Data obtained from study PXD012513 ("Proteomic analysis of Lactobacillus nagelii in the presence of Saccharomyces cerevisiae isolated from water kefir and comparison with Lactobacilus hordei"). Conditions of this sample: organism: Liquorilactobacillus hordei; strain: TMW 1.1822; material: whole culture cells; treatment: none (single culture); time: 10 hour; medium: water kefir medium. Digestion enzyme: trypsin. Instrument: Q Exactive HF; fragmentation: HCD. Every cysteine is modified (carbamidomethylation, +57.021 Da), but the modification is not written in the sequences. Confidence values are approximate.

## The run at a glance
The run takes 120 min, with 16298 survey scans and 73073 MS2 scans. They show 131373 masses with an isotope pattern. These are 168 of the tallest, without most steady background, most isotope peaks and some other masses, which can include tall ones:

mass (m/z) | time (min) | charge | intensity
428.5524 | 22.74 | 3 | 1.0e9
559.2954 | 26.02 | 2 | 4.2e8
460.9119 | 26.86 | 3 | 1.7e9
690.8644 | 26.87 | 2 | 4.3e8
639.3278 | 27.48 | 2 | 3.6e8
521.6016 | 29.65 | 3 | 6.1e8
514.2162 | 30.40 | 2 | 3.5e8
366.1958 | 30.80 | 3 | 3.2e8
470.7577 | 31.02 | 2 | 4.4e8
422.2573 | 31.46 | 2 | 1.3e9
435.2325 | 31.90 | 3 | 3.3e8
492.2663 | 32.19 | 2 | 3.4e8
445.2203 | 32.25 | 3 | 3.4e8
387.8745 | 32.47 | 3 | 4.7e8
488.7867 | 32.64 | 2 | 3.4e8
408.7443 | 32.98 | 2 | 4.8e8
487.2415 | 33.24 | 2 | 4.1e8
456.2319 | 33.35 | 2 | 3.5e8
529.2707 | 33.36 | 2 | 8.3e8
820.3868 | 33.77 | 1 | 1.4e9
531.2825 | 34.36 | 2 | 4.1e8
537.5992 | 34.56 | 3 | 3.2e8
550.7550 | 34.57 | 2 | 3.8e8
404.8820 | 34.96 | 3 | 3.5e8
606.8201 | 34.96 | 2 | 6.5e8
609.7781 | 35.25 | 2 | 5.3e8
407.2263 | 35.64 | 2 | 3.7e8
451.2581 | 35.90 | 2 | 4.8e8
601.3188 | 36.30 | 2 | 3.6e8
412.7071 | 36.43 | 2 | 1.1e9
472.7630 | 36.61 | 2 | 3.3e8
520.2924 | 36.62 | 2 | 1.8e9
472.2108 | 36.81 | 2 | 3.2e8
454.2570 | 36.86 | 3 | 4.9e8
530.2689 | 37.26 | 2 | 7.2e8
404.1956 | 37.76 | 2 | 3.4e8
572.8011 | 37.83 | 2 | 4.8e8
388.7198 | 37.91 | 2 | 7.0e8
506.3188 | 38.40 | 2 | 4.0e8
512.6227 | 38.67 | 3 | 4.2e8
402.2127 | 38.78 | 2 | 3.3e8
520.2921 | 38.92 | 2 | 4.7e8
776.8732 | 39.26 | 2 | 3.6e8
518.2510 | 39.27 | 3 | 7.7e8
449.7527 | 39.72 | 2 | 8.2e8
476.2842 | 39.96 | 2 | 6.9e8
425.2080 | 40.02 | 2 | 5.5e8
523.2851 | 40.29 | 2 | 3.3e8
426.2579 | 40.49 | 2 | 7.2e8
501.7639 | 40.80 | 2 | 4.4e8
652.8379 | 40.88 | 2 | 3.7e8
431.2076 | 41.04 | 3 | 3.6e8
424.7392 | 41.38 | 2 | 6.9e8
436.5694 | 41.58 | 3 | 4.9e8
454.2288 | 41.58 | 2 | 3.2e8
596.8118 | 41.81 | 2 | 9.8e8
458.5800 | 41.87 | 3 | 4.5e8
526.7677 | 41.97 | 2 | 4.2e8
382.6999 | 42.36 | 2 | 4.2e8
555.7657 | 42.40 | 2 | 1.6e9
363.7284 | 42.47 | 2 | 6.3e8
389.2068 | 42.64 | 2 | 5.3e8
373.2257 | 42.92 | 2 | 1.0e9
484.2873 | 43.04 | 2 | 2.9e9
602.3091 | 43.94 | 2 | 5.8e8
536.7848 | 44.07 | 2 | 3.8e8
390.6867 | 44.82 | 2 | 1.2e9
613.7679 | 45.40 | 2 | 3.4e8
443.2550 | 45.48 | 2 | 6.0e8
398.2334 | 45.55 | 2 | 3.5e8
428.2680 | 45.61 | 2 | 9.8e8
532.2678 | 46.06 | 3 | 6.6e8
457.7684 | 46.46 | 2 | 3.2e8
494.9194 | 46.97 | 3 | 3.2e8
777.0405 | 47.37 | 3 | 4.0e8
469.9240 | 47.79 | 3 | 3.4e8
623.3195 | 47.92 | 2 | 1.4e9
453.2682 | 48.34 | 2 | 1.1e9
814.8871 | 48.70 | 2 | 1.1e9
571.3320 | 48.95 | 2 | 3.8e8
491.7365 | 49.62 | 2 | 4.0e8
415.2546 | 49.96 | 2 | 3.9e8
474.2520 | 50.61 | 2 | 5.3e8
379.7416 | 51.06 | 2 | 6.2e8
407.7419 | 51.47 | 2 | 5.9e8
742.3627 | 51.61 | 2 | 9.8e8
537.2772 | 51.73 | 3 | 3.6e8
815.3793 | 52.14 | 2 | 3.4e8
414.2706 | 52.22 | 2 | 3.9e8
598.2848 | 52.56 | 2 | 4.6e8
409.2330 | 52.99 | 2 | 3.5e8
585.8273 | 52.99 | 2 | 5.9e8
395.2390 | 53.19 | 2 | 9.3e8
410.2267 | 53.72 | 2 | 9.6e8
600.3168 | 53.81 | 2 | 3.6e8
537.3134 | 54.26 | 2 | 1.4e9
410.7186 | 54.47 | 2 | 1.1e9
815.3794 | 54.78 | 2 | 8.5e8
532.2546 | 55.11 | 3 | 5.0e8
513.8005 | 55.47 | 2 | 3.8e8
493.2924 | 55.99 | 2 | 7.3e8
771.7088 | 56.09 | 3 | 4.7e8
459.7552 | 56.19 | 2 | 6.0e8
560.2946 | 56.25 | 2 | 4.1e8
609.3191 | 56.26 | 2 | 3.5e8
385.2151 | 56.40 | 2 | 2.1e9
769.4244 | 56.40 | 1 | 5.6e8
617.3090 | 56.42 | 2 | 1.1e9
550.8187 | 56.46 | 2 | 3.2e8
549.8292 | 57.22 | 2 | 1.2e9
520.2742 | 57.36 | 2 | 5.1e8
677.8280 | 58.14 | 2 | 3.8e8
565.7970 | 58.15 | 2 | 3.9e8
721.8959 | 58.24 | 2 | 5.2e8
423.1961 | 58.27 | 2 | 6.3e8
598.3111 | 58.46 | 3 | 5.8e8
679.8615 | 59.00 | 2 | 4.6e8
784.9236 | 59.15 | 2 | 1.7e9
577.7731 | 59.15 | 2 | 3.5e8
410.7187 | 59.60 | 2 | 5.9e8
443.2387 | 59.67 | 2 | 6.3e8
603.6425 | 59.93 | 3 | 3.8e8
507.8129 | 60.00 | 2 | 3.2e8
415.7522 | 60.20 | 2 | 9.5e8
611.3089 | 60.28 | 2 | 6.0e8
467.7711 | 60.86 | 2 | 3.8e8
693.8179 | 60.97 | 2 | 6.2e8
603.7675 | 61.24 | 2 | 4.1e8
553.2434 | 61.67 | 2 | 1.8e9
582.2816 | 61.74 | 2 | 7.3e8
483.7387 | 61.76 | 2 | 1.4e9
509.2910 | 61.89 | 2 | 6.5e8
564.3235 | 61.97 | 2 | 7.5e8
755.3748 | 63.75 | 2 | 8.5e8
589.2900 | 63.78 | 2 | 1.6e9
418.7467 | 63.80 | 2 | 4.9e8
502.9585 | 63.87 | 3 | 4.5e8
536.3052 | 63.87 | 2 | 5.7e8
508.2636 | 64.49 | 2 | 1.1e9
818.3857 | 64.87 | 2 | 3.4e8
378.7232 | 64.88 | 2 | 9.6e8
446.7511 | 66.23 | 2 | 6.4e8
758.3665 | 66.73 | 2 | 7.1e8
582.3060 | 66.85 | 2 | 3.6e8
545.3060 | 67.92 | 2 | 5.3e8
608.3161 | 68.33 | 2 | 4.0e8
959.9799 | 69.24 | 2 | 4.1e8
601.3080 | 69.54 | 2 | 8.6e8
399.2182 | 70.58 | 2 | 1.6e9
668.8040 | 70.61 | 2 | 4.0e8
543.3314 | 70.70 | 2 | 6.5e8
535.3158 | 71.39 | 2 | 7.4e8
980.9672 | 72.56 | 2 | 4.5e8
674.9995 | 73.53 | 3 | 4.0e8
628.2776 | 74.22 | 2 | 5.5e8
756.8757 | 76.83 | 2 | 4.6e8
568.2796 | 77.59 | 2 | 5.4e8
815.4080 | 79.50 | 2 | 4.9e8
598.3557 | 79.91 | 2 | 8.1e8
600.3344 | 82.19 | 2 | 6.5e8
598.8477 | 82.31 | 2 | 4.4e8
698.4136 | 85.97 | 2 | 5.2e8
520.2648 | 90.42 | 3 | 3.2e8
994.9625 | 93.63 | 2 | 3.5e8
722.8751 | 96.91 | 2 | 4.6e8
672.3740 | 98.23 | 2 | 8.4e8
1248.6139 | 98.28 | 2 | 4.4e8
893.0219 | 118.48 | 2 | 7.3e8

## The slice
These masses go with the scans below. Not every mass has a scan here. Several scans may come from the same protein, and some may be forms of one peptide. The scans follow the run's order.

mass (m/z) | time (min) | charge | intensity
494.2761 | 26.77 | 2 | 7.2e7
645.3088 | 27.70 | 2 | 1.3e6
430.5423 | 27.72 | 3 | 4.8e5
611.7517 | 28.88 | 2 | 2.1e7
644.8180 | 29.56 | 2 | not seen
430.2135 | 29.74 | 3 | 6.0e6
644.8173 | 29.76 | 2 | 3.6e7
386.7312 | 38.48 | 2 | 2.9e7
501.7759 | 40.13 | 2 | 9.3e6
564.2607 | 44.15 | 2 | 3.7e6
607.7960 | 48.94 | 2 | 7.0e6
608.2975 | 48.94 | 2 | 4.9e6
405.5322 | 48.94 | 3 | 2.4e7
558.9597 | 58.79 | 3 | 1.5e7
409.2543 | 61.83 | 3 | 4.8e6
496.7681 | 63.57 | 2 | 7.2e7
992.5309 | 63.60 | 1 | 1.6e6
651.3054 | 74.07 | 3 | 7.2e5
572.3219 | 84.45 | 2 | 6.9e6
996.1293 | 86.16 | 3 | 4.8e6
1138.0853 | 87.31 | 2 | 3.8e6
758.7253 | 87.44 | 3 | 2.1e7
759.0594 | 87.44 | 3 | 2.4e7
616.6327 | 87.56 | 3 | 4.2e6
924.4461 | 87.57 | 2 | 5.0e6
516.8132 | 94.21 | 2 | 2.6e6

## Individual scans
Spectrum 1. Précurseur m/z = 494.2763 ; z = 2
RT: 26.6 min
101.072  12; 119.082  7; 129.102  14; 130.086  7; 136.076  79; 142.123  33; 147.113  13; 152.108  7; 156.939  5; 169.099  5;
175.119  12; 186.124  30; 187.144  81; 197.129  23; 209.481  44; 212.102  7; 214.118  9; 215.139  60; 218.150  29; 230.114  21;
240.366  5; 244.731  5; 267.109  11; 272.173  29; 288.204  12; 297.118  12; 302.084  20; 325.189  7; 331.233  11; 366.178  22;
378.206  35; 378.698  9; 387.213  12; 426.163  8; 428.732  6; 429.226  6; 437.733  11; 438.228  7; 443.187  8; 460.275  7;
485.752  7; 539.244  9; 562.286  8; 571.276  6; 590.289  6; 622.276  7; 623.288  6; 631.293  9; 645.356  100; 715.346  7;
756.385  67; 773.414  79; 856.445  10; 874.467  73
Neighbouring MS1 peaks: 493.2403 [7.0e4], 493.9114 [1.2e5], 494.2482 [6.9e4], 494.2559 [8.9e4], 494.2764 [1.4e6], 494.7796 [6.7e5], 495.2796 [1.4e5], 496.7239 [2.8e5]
Fragment ions:
y1 +K	147.11
y2 +A	218.15
y3 +I	331.23
y4 +E	460.28
y6 +GQ	645.36
y7 +Q	773.41
y7^2+	387.21
y8 +T	874.47
y8^2+	437.73
b2 +IT	215.14
y1-18	129.10
y1-17	130.09
y7-17	756.39
y7-18^2+	378.21
y7-17^2+	378.70
y8-18	856.45
y8-18^2+	428.73
y8-17^2+	429.23
b2-18	197.13
b3-18	325.19
a2	187.14
int. TQ-18	212.10
int. TQ	230.11
int. QGQE	443.19
immonium Q	101.07
Best match: ITQGQEIAK
Reliability: very high

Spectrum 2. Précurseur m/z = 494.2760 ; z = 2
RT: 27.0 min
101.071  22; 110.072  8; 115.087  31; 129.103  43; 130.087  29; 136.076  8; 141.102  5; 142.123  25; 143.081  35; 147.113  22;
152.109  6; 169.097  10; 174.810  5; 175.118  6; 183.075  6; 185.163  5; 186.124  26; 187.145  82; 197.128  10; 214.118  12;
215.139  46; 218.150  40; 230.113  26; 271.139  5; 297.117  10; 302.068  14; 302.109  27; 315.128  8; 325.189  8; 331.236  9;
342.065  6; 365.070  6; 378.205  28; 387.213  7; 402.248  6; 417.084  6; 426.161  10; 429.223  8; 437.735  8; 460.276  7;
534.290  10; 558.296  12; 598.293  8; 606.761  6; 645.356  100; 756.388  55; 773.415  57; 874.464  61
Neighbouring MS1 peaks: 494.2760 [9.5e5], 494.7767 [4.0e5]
The same precursor as scan 1 and at about the same time. Recurring here: scan 1's y2, y3, y4, y6, y7, y7^2+, y8 and y8^2+.
Fragment ions:
y1 +K	147.11
y2 +A	218.15
y3 +I	331.24
y4 +E	460.28
y6 +GQ	645.36
y7 +Q	773.42
y7^2+	387.21
y8 +T	874.46
y8^2+	437.74
b2 +IT	215.14
y1-18	129.10
y1-17	130.09
y7-17	756.39
y7-18^2+	378.21
y8-17^2+	429.22
b2-18	197.13
b3-18	325.19
a2	187.15
int. TQ	230.11
int. GQE	315.13
immonium Q	101.07
Best match: ITQGQEIAK
Reliability: very high

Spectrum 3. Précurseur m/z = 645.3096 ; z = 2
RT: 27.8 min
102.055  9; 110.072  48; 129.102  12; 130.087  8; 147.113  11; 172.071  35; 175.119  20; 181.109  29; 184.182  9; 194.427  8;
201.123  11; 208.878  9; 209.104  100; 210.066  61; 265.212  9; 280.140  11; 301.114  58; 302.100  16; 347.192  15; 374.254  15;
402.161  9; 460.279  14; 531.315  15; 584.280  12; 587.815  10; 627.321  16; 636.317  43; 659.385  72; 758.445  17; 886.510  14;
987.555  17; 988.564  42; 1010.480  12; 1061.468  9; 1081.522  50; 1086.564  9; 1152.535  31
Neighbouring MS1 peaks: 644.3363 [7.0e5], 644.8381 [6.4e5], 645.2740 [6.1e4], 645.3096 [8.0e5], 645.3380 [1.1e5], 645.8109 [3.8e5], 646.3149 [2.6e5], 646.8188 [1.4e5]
Fragment ions:
y1 +K	147.11
y3 +AE	347.19
y4 +I	460.28
y5 +A	531.32
y10	1010.48
y11 +A	1081.52
y12 +A	1152.54
b2 +HA	209.10
b3 +A	280.14
y1-18	129.10
y1-17	130.09
a2	181.11
immonium E	102.06
immonium H	110.07
Best match: HAAGGSYN[Deamidated]AIAEK
Reliability: high

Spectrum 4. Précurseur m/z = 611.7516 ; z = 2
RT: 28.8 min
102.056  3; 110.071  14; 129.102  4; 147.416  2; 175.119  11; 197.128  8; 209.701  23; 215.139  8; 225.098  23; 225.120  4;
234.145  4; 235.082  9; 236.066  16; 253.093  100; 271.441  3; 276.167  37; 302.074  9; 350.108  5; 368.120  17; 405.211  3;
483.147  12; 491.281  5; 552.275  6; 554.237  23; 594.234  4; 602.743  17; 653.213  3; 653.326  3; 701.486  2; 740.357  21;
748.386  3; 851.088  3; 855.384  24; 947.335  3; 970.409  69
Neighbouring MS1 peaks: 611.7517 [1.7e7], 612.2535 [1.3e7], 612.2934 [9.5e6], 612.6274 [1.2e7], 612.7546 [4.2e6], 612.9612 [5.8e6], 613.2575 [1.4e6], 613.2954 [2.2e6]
Fragment ions:
y1 +R	175.12
y2 +T	276.17
y3 +E	405.21
y4 +F	552.28
y5 +T	653.33
y6 +S	740.36
y7 +D	855.38
y8 +D	970.41
y9^2+ +H	554.24
b2 +DH	253.09
b3 +D	368.12
b4 +D	483.15
b8	947.34
b2-18	235.08
b3-18	350.11
b6-18	653.21
a2	225.10
precursor-18^2+	602.74
immonium E	102.06
immonium H	110.07
Best match: DHDDSTFETR
Reliability: very high

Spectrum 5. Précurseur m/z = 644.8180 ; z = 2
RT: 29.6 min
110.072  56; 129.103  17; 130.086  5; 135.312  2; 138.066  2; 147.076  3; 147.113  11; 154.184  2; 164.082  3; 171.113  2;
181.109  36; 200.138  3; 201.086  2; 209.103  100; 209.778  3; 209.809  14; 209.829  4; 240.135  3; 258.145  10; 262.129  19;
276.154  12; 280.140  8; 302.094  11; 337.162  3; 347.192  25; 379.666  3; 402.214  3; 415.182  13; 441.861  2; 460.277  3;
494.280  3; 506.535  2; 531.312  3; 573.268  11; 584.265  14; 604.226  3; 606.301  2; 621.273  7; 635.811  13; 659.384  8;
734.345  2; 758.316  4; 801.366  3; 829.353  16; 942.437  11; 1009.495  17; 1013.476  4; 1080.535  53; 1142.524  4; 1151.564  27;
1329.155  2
Against scan 3, the neutral mass is about 0.98 Da lighter. Shared peaks include scan 3's b2, b3, y1, y3, y4 and y5. Shifted by that mass: that scan's y10 to 1009.50, y11 to 1080.54, y12 to 1151.56.
Fragment ions:
y1 +K	147.11
y2 +E	276.15
y3 +A	347.19
y4 +I	460.28
y5 +A	531.31
y10	1009.50
y11 +A	1080.54
y12 +A	1151.56
b2 +HA	209.10
b3 +A	280.14
b4 +G	337.16
b8	758.32
b8^2+	379.67
b9 +A	829.35
b9^2+	415.18
b10 +I	942.44
b11 +A	1013.48
b12 +E	1142.52
y1-18	129.10
y1-17	130.09
y2-18	258.15
b3-18	262.13
a2	181.11
a9	801.37
precursor-18^2+	635.81
int. AE	201.09
immonium H	110.07
Best match: HAAGGSYNAIAEK
Reliability: very high

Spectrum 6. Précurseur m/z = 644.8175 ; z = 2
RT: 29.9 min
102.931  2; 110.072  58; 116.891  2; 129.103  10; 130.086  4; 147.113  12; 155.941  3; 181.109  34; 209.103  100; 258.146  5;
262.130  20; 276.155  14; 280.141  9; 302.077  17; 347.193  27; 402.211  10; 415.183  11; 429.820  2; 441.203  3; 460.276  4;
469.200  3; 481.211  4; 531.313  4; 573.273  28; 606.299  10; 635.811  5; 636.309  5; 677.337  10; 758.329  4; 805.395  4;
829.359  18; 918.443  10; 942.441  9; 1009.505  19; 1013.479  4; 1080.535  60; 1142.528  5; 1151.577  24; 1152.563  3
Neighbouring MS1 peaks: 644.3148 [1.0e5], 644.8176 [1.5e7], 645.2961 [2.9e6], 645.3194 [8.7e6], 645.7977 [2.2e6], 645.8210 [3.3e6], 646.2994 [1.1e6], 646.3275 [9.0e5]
The same precursor as scan 5 and at about the same time. The peaks in common include scan 5's y1, y2, y3, y4, y5, y10, y11 and y12.
Fragment ions:
y1 +K	147.11
y2 +E	276.16
y3 +A	347.19
y4 +I	460.28
y5 +A	531.31
y10	1009.51
y11 +A	1080.54
y12 +A	1151.58
b2 +HA	209.10
b3 +A	280.14
b6 +GGS	481.21
b8 +YN	758.33
b9 +A	829.36
b9^2+	415.18
b10 +I	942.44
b11 +A	1013.48
b12 +E	1142.53
y1-18	129.10
y1-17	130.09
y2-18	258.15
b3-18	262.13
a2	181.11
precursor-18^2+	635.81
precursor-17^2+	636.31
immonium H	110.07
Best match: HAAGGSYNAIAEK
Reliability: very high

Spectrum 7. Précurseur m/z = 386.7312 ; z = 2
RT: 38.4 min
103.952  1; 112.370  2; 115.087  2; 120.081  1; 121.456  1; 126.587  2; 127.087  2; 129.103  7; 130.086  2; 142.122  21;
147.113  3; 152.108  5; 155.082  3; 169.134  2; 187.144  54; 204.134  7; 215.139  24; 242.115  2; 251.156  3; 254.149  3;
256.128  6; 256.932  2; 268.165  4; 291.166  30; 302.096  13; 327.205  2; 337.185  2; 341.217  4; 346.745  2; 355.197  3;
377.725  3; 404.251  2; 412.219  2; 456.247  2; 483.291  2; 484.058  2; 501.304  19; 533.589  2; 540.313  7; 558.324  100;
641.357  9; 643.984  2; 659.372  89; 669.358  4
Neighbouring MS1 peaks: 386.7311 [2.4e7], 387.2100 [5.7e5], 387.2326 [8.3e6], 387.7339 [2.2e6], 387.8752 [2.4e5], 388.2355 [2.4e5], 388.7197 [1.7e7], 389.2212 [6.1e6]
Fragment ions:
y1 +K	147.11
y2 +G	204.13
y3 +S	291.17
y4 +L	404.25
y5 +P	501.30
y5^2+	251.16
y6 +G	558.32
y7 +T	659.37
b2 +IT	215.14
y1-18	129.10
y1-17	130.09
y5-18	483.29
y6-18	540.31
y7-18	641.36
b3-18	254.15
a2	187.14
precursor-18^2+	377.73
int. GP-28	127.09
int. GP	155.08
int. TGP	256.13
int. GPL	268.17
int. GPLS	355.20
Best match: ITGPLSGK
Reliability: very high

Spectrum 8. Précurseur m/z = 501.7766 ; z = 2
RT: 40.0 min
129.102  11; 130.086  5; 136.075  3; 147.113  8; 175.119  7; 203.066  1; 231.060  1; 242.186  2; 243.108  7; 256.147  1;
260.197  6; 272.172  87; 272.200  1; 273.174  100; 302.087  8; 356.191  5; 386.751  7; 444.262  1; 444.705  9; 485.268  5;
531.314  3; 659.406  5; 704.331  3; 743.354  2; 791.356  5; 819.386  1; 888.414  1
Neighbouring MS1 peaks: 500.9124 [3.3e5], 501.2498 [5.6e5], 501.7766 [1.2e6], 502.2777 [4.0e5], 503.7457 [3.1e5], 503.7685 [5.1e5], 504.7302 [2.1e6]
Fragment ions:
y1 +K	147.11
y2 +I	260.20
y5 +DGV	531.31
y6 +K	659.41
y7^2+ +L	386.75
y8^2+ +D	444.26
b2 +DD	231.06
b7	743.35
y1-18	129.10
y1-17	130.09
y2-18	242.19
a2	203.07
Best match: DDLKDGVIK
Reliability: high

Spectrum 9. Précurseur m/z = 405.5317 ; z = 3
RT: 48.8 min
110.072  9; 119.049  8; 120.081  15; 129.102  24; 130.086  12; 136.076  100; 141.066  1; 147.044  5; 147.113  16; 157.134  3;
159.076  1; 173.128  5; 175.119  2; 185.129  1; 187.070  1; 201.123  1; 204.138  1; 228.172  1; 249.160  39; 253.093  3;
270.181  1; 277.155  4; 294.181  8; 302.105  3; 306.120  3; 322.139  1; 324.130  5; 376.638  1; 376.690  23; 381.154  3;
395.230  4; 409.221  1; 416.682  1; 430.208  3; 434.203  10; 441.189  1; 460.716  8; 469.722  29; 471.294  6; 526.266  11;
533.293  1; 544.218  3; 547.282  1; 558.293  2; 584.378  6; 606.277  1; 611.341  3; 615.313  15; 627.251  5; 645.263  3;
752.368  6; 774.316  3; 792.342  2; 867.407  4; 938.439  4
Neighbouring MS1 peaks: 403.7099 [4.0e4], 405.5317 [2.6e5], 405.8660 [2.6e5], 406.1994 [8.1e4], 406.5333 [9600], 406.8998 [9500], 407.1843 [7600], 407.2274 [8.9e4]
Fragment ions:
y1 +K	147.11
y2 +F	294.18
y3 +T	395.23
y4 +Y	558.29
y5 +G	615.31
y6 +H	752.37
y6^2+	376.69
y7 +D	867.41
y7^2+	434.20
y8 +A	938.44
y8^2+	469.72
y9^2+ +I	526.27
b2 +YI	277.16
y1-18	129.10
y1-17	130.09
y8-18^2+	460.72
a2	249.16
int. IA-28	157.13
int. AD-28	159.08
int. IA	185.13
int. AD	187.07
int. DH	253.09
int. GYT	322.14
int. ADH	324.13
int. ADHG	381.15
immonium H	110.07
immonium F	120.08
immonium Y	136.08
Best match: YIADHGYTFK
Reliability: very high

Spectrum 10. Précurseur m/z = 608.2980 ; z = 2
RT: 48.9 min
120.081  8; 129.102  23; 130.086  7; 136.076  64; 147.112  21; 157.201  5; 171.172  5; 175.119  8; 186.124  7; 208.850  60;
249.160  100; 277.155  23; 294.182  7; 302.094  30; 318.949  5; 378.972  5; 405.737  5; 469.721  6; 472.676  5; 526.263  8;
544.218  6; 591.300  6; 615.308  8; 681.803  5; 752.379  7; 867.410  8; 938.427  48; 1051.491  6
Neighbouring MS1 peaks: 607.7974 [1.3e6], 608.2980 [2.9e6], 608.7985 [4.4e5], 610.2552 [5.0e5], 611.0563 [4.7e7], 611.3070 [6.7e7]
Fragment ions:
y1 +K	147.11
y2 +F	294.18
y5 +GYT	615.31
y6 +H	752.38
y7 +D	867.41
y8 +A	938.43
y8^2+	469.72
y9^2+ +I	526.26
b2 +YI	277.16
y1-18	129.10
y1-17	130.09
a2	249.16
immonium F	120.08
immonium Y	136.08
Best match: YIADHGYTFK picked at isotope +1
Reliability: very high

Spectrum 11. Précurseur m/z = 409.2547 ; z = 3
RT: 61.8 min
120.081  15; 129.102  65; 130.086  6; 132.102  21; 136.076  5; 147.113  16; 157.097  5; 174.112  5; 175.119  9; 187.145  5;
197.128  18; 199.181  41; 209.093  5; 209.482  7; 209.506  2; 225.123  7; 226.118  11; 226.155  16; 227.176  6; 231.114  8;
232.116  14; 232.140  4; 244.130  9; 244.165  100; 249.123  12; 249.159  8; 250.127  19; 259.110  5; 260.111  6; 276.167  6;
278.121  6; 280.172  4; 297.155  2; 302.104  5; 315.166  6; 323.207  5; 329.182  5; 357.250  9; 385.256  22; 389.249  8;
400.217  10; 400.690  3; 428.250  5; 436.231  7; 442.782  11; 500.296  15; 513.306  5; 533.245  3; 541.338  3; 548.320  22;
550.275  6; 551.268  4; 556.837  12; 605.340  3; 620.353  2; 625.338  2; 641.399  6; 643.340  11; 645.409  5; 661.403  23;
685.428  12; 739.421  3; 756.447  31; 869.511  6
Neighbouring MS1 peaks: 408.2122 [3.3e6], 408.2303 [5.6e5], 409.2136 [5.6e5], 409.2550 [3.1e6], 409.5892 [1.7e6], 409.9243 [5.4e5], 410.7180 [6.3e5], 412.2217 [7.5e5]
Fragment ions:
y1 +K	147.11
y2 +P	244.17
y3 +I	357.25
y6 +SQI	685.43
y8^2+ +KA	442.78
y9^2+ +D	500.30
y10^2+ +L	556.84
b2 +LL	227.18
b5 +DKA	541.34
b8 +SQI	869.51
y1-18	129.10
y1-17	130.09
y2-18	226.16
y10-17^2+	548.32
a2	199.18
int. DKA	315.17
int. SQI	329.18
int. ASQI	400.22
int. LDKA	428.25
Best match: LLDKASQIIPK
Reliability: very high

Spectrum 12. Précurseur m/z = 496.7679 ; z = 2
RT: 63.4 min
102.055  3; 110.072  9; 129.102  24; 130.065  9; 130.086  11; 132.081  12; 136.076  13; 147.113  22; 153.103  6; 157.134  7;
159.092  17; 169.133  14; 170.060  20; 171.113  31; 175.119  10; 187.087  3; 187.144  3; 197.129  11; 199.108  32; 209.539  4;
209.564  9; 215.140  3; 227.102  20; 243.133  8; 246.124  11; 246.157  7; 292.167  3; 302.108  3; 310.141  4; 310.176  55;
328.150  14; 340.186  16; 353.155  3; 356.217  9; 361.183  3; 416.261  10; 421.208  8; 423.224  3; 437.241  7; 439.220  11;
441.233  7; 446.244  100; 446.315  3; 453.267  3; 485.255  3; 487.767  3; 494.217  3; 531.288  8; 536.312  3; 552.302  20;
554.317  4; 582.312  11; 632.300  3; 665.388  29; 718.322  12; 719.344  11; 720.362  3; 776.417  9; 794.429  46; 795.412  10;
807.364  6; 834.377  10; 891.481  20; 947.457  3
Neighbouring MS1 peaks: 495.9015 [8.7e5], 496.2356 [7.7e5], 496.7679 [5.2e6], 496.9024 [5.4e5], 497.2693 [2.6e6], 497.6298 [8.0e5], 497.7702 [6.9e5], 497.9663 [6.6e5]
Fragment ions:
y1 +K	147.11
y2 +Y	310.18
y3 +E	439.22
y4 +L	552.30
y5 +L	665.39
y6 +E	794.43
y7 +P	891.48
y7^2+	446.24
b2 +TP	199.11
b3 +E	328.15
b4 +L	441.23
b5 +L	554.32
y1-18	129.10
y1-17	130.09
y2-18	292.17
y3-18	421.21
y6-18	776.42
y7-18^2+	437.24
b3-18	310.14
b4-18	423.22
b5-18	536.31
a2	171.11
precursor-18^2+	487.77
int. EL-28	215.14
int. PE	227.10
int. EL	243.13
int. PEL	340.19
int. ELL	356.22
int. PELL	453.27
int. PELLE	582.31
immonium E	102.06
immonium Y	136.08
Best match: TPELLEYK
Reliability: very high
Further peaks fit a co-eluting peptide: WTNHIDGMDQLR (3+, m/z 495.90): y1 175.12, y3 416.26, y4 531.29, y7 834.38, y8 947.46

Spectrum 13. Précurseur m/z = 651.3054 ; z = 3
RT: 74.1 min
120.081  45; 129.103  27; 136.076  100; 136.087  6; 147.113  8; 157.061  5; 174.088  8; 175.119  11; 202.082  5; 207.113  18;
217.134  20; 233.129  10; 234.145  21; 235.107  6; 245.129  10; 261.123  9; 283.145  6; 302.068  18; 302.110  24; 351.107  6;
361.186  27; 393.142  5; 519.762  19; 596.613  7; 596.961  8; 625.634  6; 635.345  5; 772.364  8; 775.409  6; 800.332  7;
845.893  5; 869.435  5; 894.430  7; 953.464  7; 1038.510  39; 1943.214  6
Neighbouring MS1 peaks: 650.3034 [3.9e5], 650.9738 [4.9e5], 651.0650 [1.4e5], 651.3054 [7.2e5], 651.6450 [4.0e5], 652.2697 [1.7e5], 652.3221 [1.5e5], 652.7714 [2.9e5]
Fragment ions:
y1 +K	147.11
y2 +S	234.15
y6^2+	361.19
y9 +PGY	1038.51
y9^2+	519.76
y13^2+	772.36
y14^2+ +F	845.89
y15^2+ +P	894.43
b2 +YP	261.12
b6	800.33
y1-18	129.10
a2	233.13
int. PF-28	217.13
int. PF	245.13
int. YND	393.14
immonium F	120.08
immonium Y	136.08
Best match: YPFYNDLPGYKETESK picked at isotope +1
Reliability: high

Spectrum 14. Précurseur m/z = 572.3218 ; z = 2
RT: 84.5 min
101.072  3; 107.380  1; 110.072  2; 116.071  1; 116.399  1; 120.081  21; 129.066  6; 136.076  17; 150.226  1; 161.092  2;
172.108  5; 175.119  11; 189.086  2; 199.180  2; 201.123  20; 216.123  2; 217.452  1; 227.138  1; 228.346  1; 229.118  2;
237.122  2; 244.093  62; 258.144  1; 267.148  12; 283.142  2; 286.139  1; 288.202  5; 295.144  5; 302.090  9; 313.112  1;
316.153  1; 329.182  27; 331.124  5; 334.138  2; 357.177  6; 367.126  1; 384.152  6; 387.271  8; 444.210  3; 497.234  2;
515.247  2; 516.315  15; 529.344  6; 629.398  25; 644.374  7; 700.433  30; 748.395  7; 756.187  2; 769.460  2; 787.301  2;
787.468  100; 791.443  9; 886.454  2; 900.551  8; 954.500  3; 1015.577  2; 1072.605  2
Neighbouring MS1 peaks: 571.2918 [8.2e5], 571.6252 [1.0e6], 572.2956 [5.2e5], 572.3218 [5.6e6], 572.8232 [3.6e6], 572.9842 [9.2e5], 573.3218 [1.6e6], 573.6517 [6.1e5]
Fragment ions:
y1 +R	175.12
y2 +L	288.20
y3 +V	387.27
y4 +E	516.32
y5 +L	629.40
y6 +A	700.43
y7 +S	787.47
y8 +I	900.55
y9 +D	1015.58
y10 +G	1072.61
b2 +AG	129.07
b3 +D	244.09
b4 +I	357.18
b5 +S	444.21
b6 +A	515.25
y7-18	769.46
b6-18	497.23
a2	101.07
a4	329.18
int. IS	201.12
int. DI	229.12
int. GDI	286.14
int. DIS	316.15
Best match: AGDISALEVLR
Reliability: very high

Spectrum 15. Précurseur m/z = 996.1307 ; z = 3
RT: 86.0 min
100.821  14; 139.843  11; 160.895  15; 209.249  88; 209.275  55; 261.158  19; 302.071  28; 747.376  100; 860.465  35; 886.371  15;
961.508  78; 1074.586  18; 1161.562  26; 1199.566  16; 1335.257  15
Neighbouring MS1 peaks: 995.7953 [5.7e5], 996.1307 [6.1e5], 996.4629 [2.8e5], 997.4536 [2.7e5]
Fragment ions:
y6	747.38
y7 +I	860.47
y8 +T	961.51
y9 +L	1074.59
b2 +LF	261.16
b10	1161.56
Best match: LFISHQCGFASCDSGNELTISQQWAK picked at isotope +2
Reliability: low

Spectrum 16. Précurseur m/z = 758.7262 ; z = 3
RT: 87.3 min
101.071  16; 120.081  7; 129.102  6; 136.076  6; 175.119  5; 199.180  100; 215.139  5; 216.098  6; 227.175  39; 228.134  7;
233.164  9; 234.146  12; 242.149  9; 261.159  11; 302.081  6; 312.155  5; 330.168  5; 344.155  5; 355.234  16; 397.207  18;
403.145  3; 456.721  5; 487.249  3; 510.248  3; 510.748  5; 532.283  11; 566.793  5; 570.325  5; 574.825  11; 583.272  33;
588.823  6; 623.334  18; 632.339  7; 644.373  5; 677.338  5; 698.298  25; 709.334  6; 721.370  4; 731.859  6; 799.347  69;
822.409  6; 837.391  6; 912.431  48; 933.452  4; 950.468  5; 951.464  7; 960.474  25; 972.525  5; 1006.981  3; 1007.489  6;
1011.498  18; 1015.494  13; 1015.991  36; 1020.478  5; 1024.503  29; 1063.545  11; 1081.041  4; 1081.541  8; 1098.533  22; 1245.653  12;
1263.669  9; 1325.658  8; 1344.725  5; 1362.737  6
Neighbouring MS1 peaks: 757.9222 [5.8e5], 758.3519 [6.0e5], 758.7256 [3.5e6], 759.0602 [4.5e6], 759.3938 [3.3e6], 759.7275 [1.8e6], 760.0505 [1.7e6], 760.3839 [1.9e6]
Fragment ions:
y2 +SK	234.15
y3 +Y	397.21
y5 +GE	583.27
y6 +D	698.30
y7 +T	799.35
y8 +I	912.43
y8^2+	456.72
y9 +V	1011.50
y10 +S	1098.53
y12 +NL	1325.66
y13^2+ +H	731.86
y17^2+	960.47
y18^2+ +Q	1024.50
y19^2+ +I	1081.04
b2 +II	227.18
b3 +Q	355.23
b5 +SQ	570.33
b9	1063.55
b9^2+	532.28
b10^2+ +L	588.82
b11 +S	1263.67
b11^2+	632.34
b12 +V	1362.74
y1-18	129.10
y17-18^2+	951.46
y18-18^2+	1015.49
y18-17^2+	1015.99
b11-18	1245.65
b11-18^2+	623.33
b12-18	1344.73
a2	199.18
int. IT	215.14
int. QS	216.10
int. NL	228.13
int. IQ	242.15
int. ITD-18	312.16
int. ITD	330.17
int. QSQ	344.16
int. TDGE	403.15
immonium Q	101.07
immonium Y	136.08
y19^2+ 13C	1081.54
Best match: IIQSQIEHNLSVITDGEYSK
Reliability: very high

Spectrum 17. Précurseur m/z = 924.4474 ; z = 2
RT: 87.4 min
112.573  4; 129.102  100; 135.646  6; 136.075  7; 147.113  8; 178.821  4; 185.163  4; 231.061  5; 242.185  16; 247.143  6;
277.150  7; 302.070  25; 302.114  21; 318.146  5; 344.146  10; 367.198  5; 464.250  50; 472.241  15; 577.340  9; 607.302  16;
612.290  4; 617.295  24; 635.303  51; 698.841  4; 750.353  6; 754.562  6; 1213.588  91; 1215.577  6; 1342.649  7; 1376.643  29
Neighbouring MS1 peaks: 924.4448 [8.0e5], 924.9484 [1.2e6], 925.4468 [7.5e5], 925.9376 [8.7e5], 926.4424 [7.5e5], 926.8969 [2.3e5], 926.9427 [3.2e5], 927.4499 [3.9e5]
Fragment ions:
y1 +K	147.11
y3 +GY	367.20
y4 +P	464.25
y5 +L	577.34
y10	1213.59
y10^2+	607.30
y11 +Y	1376.64
b2 +DD	231.06
b3 +I	344.15
b4 +K	472.24
b5 +Y	635.30
y1-18	129.10
b5-18	617.30
int. IK	242.19
int. PGY	318.15
immonium Y	136.08
Best match: DDIKYPFYNDLPGYK
Reliability: very high

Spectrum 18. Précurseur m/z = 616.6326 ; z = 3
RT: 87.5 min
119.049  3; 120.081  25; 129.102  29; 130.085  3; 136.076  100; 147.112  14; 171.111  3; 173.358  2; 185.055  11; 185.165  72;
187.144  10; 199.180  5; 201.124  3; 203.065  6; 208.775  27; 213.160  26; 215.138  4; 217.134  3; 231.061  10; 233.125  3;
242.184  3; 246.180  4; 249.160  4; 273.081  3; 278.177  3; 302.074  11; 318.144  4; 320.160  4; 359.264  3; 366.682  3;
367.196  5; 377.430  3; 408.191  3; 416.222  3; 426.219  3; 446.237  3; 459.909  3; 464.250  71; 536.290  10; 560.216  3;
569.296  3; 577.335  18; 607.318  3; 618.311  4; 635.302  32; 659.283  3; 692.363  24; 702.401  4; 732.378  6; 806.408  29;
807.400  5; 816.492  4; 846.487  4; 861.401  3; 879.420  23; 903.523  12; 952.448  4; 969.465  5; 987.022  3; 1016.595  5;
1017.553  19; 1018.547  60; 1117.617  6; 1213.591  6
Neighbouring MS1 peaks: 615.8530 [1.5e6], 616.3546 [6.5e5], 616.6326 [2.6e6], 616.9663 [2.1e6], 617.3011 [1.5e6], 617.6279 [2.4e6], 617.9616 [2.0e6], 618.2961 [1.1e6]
Same neutral mass as scan 17, in a different charge state and at about the same time. Shared peaks include that scan's b2, b5, y1, y3, y4, y5 and y10.
Fragment ions:
y1 +K	147.11
y3 +GY	367.20
y4 +P	464.25
y5 +L	577.34
y6 +D	692.36
y7 +N	806.41
y8 +Y	969.47
y10 +PF	1213.59
b2 +DD	231.06
b5 +IKY	635.30
b6^2+ +P	366.68
b7 +F	879.42
y1-18	129.10
y1-17	130.09
y4-18	446.24
y8-17	952.45
a2	203.07
int. IK	242.18
int. PGY	318.14
int. YPF	408.19
immonium F	120.08
immonium Y	136.08
Best match: DDIKYPFYNDLPGYK
Reliability: very high

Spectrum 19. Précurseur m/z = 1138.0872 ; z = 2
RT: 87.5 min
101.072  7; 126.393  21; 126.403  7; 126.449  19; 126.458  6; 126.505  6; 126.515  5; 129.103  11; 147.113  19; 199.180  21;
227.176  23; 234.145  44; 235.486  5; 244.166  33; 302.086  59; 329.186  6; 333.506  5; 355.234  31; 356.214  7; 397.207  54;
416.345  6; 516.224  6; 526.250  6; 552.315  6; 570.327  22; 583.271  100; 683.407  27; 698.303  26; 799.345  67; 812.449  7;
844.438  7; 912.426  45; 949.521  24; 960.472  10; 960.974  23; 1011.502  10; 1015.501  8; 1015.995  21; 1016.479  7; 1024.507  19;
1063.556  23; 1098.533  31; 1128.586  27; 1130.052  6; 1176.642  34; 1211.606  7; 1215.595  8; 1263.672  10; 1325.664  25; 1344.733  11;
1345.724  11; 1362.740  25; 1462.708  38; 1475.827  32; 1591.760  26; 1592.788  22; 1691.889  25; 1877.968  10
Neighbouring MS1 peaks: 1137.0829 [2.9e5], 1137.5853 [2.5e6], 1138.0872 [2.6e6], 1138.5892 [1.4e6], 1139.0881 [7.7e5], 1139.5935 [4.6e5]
Fragment ions:
y1 +K	147.11
y2 +S	234.15
y3 +Y	397.21
y4 +E	526.25
y5 +G	583.27
y6 +D	698.30
y7 +T	799.35
y8 +I	912.43
y9 +V	1011.50
y10 +S	1098.53
y11 +L	1211.61
y12 +N	1325.66
y13 +H	1462.71
y14 +E	1591.76
y17^2+ +SQI	960.47
y18^2+ +Q	1024.51
b2 +II	227.18
b3 +Q	355.23
b5 +SQ	570.33
b6 +I	683.41
b7 +E	812.45
b8 +H	949.52
b9 +N	1063.56
b10 +L	1176.64
b11 +S	1263.67
b12 +V	1362.74
b13 +I	1475.83
b15 +TD	1691.89
b17 +GE	1877.97
y1-18	129.10
y18-18^2+	1015.50
y18-17^2+	1016.00
b5-18	552.32
b12-18	1344.73
b12-17	1345.72
a2	199.18
precursor-18^2+	1128.59
immonium Q	101.07
y17^2+ 13C	960.97
Best match: IIQSQIEHNLSVITDGEYSK picked at isotope +1
Reliability: very high

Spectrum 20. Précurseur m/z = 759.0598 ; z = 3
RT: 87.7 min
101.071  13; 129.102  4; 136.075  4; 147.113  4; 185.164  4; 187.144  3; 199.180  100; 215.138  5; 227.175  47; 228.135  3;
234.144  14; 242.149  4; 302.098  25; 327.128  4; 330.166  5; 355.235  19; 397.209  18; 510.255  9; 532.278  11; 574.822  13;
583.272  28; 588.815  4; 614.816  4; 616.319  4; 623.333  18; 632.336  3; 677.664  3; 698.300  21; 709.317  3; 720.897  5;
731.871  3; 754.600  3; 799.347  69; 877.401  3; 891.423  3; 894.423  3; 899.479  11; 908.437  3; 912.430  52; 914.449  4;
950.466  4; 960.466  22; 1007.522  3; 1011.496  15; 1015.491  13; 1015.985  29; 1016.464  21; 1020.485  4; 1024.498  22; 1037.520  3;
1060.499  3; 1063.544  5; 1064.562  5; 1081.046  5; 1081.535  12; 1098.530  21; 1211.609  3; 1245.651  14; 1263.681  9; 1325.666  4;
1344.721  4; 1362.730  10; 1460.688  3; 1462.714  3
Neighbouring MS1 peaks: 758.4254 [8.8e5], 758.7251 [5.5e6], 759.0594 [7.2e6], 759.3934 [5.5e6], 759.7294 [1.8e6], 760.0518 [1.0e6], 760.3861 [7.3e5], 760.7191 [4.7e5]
Fragment ions:
y1 +K	147.11
y2 +S	234.14
y3 +Y	397.21
y5 +GE	583.27
y6 +D	698.30
y7 +T	799.35
y8 +I	912.43
y9 +V	1011.50
y10 +S	1098.53
y11 +L	1211.61
y12 +N	1325.67
y13 +H	1462.71
y13^2+	731.87
y17^2+	960.47
y18^2+ +Q	1024.50
y19^2+ +I	1081.05
b2 +II	227.18
b3 +Q	355.24
b9	1063.54
b9^2+	532.28
b10^2+ +L	588.82
b11 +S	1263.68
b11^2+	632.34
b12 +V	1362.73
y1-18	129.10
y8-18	894.42
y16-17^2+	908.44
y18-18^2+	1015.49
y18-17^2+	1015.99
b11-18	1245.65
b11-18^2+	623.33
b12-18	1344.72
a2	199.18
int. IT-28	187.14
int. IT	215.14
int. NL	228.14
int. IQ	242.15
int. DGE	302.10
int. ITD	330.17
immonium Q	101.07
immonium Y	136.08
Best match: IIQSQIEHNLSVITDGEYSK picked at isotope +1
Reliability: very high

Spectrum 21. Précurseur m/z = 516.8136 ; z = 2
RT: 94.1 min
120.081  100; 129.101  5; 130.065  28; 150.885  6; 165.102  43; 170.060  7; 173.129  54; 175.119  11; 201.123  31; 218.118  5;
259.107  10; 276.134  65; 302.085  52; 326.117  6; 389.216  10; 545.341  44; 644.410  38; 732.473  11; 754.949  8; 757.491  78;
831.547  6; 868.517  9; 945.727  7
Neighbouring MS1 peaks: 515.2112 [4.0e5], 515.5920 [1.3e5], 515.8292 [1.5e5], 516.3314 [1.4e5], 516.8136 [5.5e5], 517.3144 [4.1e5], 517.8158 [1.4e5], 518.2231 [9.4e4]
Fragment ions:
y1 +R	175.12
y5	545.34
y6 +V	644.41
y7 +L	757.49
b2 +FQ	276.13
b3 +L	389.22
y8-17	868.52
b2-17	259.11
int. SL-28	173.13
int. SL	201.12
immonium F	120.08
Best match: FQLVGSLLR
Reliability: very high

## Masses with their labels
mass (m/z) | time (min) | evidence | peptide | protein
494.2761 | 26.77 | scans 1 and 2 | ITQGQEIAK | 5-methyltetrahydropteroyltriglutamate--homocysteine methyltransferase (A0A3Q8C8Q9)
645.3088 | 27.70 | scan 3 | HAAGGSYN[Deamidated]AIAEK | 5-methyltetrahydropteroyltriglutamate--homocysteine methyltransferase (A0A3Q8C8Q9)
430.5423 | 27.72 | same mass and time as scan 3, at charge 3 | HAAGGSYN[Deamidated]AIAEK | 5-methyltetrahydropteroyltriglutamate--homocysteine methyltransferase (A0A3Q8C8Q9)
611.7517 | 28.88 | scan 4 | DHDDSTFETR | 5-methyltetrahydropteroyltriglutamate--homocysteine methyltransferase (A0A3Q8C8Q9)
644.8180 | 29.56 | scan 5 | HAAGGSYNAIAEK | 5-methyltetrahydropteroyltriglutamate--homocysteine methyltransferase (A0A3Q8C8Q9)
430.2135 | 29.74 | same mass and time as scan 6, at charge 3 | HAAGGSYNAIAEK | 5-methyltetrahydropteroyltriglutamate--homocysteine methyltransferase (A0A3Q8C8Q9)
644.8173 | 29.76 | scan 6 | HAAGGSYNAIAEK | 5-methyltetrahydropteroyltriglutamate--homocysteine methyltransferase (A0A3Q8C8Q9)
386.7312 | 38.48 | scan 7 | ITGPLSGK | 5-methyltetrahydropteroyltriglutamate--homocysteine methyltransferase (A0A3Q8C8Q9)
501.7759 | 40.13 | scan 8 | DDLKDGVIK | 5-methyltetrahydropteroyltriglutamate--homocysteine methyltransferase (A0A3Q8C8Q9)
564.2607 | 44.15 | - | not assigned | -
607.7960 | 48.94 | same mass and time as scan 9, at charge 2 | YIADHGYTFK | 5-methyltetrahydropteroyltriglutamate--homocysteine methyltransferase (A0A3Q8C8Q9)
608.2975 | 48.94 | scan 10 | YIADHGYTFK picked at isotope +1 | 5-methyltetrahydropteroyltriglutamate--homocysteine methyltransferase (A0A3Q8C8Q9)
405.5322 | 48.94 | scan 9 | YIADHGYTFK | 5-methyltetrahydropteroyltriglutamate--homocysteine methyltransferase (A0A3Q8C8Q9)
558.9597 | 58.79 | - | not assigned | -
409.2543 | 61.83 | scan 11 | LLDKASQIIPK | 5-methyltetrahydropteroyltriglutamate--homocysteine methyltransferase (A0A3Q8C8Q9)
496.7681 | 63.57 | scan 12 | TPELLEYK | 5-methyltetrahydropteroyltriglutamate--homocysteine methyltransferase (A0A3Q8C8Q9)
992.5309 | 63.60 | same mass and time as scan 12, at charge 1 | TPELLEYK | 5-methyltetrahydropteroyltriglutamate--homocysteine methyltransferase (A0A3Q8C8Q9)
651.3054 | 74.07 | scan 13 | YPFYNDLPGYKETESK picked at isotope +1 | 5-methyltetrahydropteroyltriglutamate--homocysteine methyltransferase (A0A3Q8C8Q9)
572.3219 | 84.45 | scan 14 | AGDISALEVLR | 5-methyltetrahydropteroyltriglutamate--homocysteine methyltransferase (A0A3Q8C8Q9)
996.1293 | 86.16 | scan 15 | LFISHQCGFASCDSGNELTISQQWAK picked at isotope +2 (uncertain) | 5-methyltetrahydropteroyltriglutamate--homocysteine methyltransferase (A0A3Q8C8Q9), if the peptide is right
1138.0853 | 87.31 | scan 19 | IIQSQIEHNLSVITDGEYSK picked at isotope +1 | 5-methyltetrahydropteroyltriglutamate--homocysteine methyltransferase (A0A3Q8C8Q9)
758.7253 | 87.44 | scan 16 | IIQSQIEHNLSVITDGEYSK | 5-methyltetrahydropteroyltriglutamate--homocysteine methyltransferase (A0A3Q8C8Q9)
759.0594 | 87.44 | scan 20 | IIQSQIEHNLSVITDGEYSK picked at isotope +1 | 5-methyltetrahydropteroyltriglutamate--homocysteine methyltransferase (A0A3Q8C8Q9)
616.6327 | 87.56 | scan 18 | DDIKYPFYNDLPGYK | 5-methyltetrahydropteroyltriglutamate--homocysteine methyltransferase (A0A3Q8C8Q9)
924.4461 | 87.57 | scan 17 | DDIKYPFYNDLPGYK | 5-methyltetrahydropteroyltriglutamate--homocysteine methyltransferase (A0A3Q8C8Q9)
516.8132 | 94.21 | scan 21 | FQLVGSLLR | 5-methyltetrahydropteroyltriglutamate--homocysteine methyltransferase (A0A3Q8C8Q9)

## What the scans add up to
- Scans 1, 2, 3, 4, 5, 6, 7, 8, 9, 10, 11, 12, 13, 14, 16, 17, 18, 19, 20 and 21: 13 peptides of 5-methyltetrahydropteroyltriglutamate--homocysteine methyltransferase (BSQ49_02030, A0A3Q8C8Q9, Liquorilactobacillus hordei). These scans cover residues 6-22, 29-48, 53-72, 89-108, 115-122, 173-181, 262-274, 293-303, 331-341 and 370-378 of its 387 residues. Scan 15 may belong here too.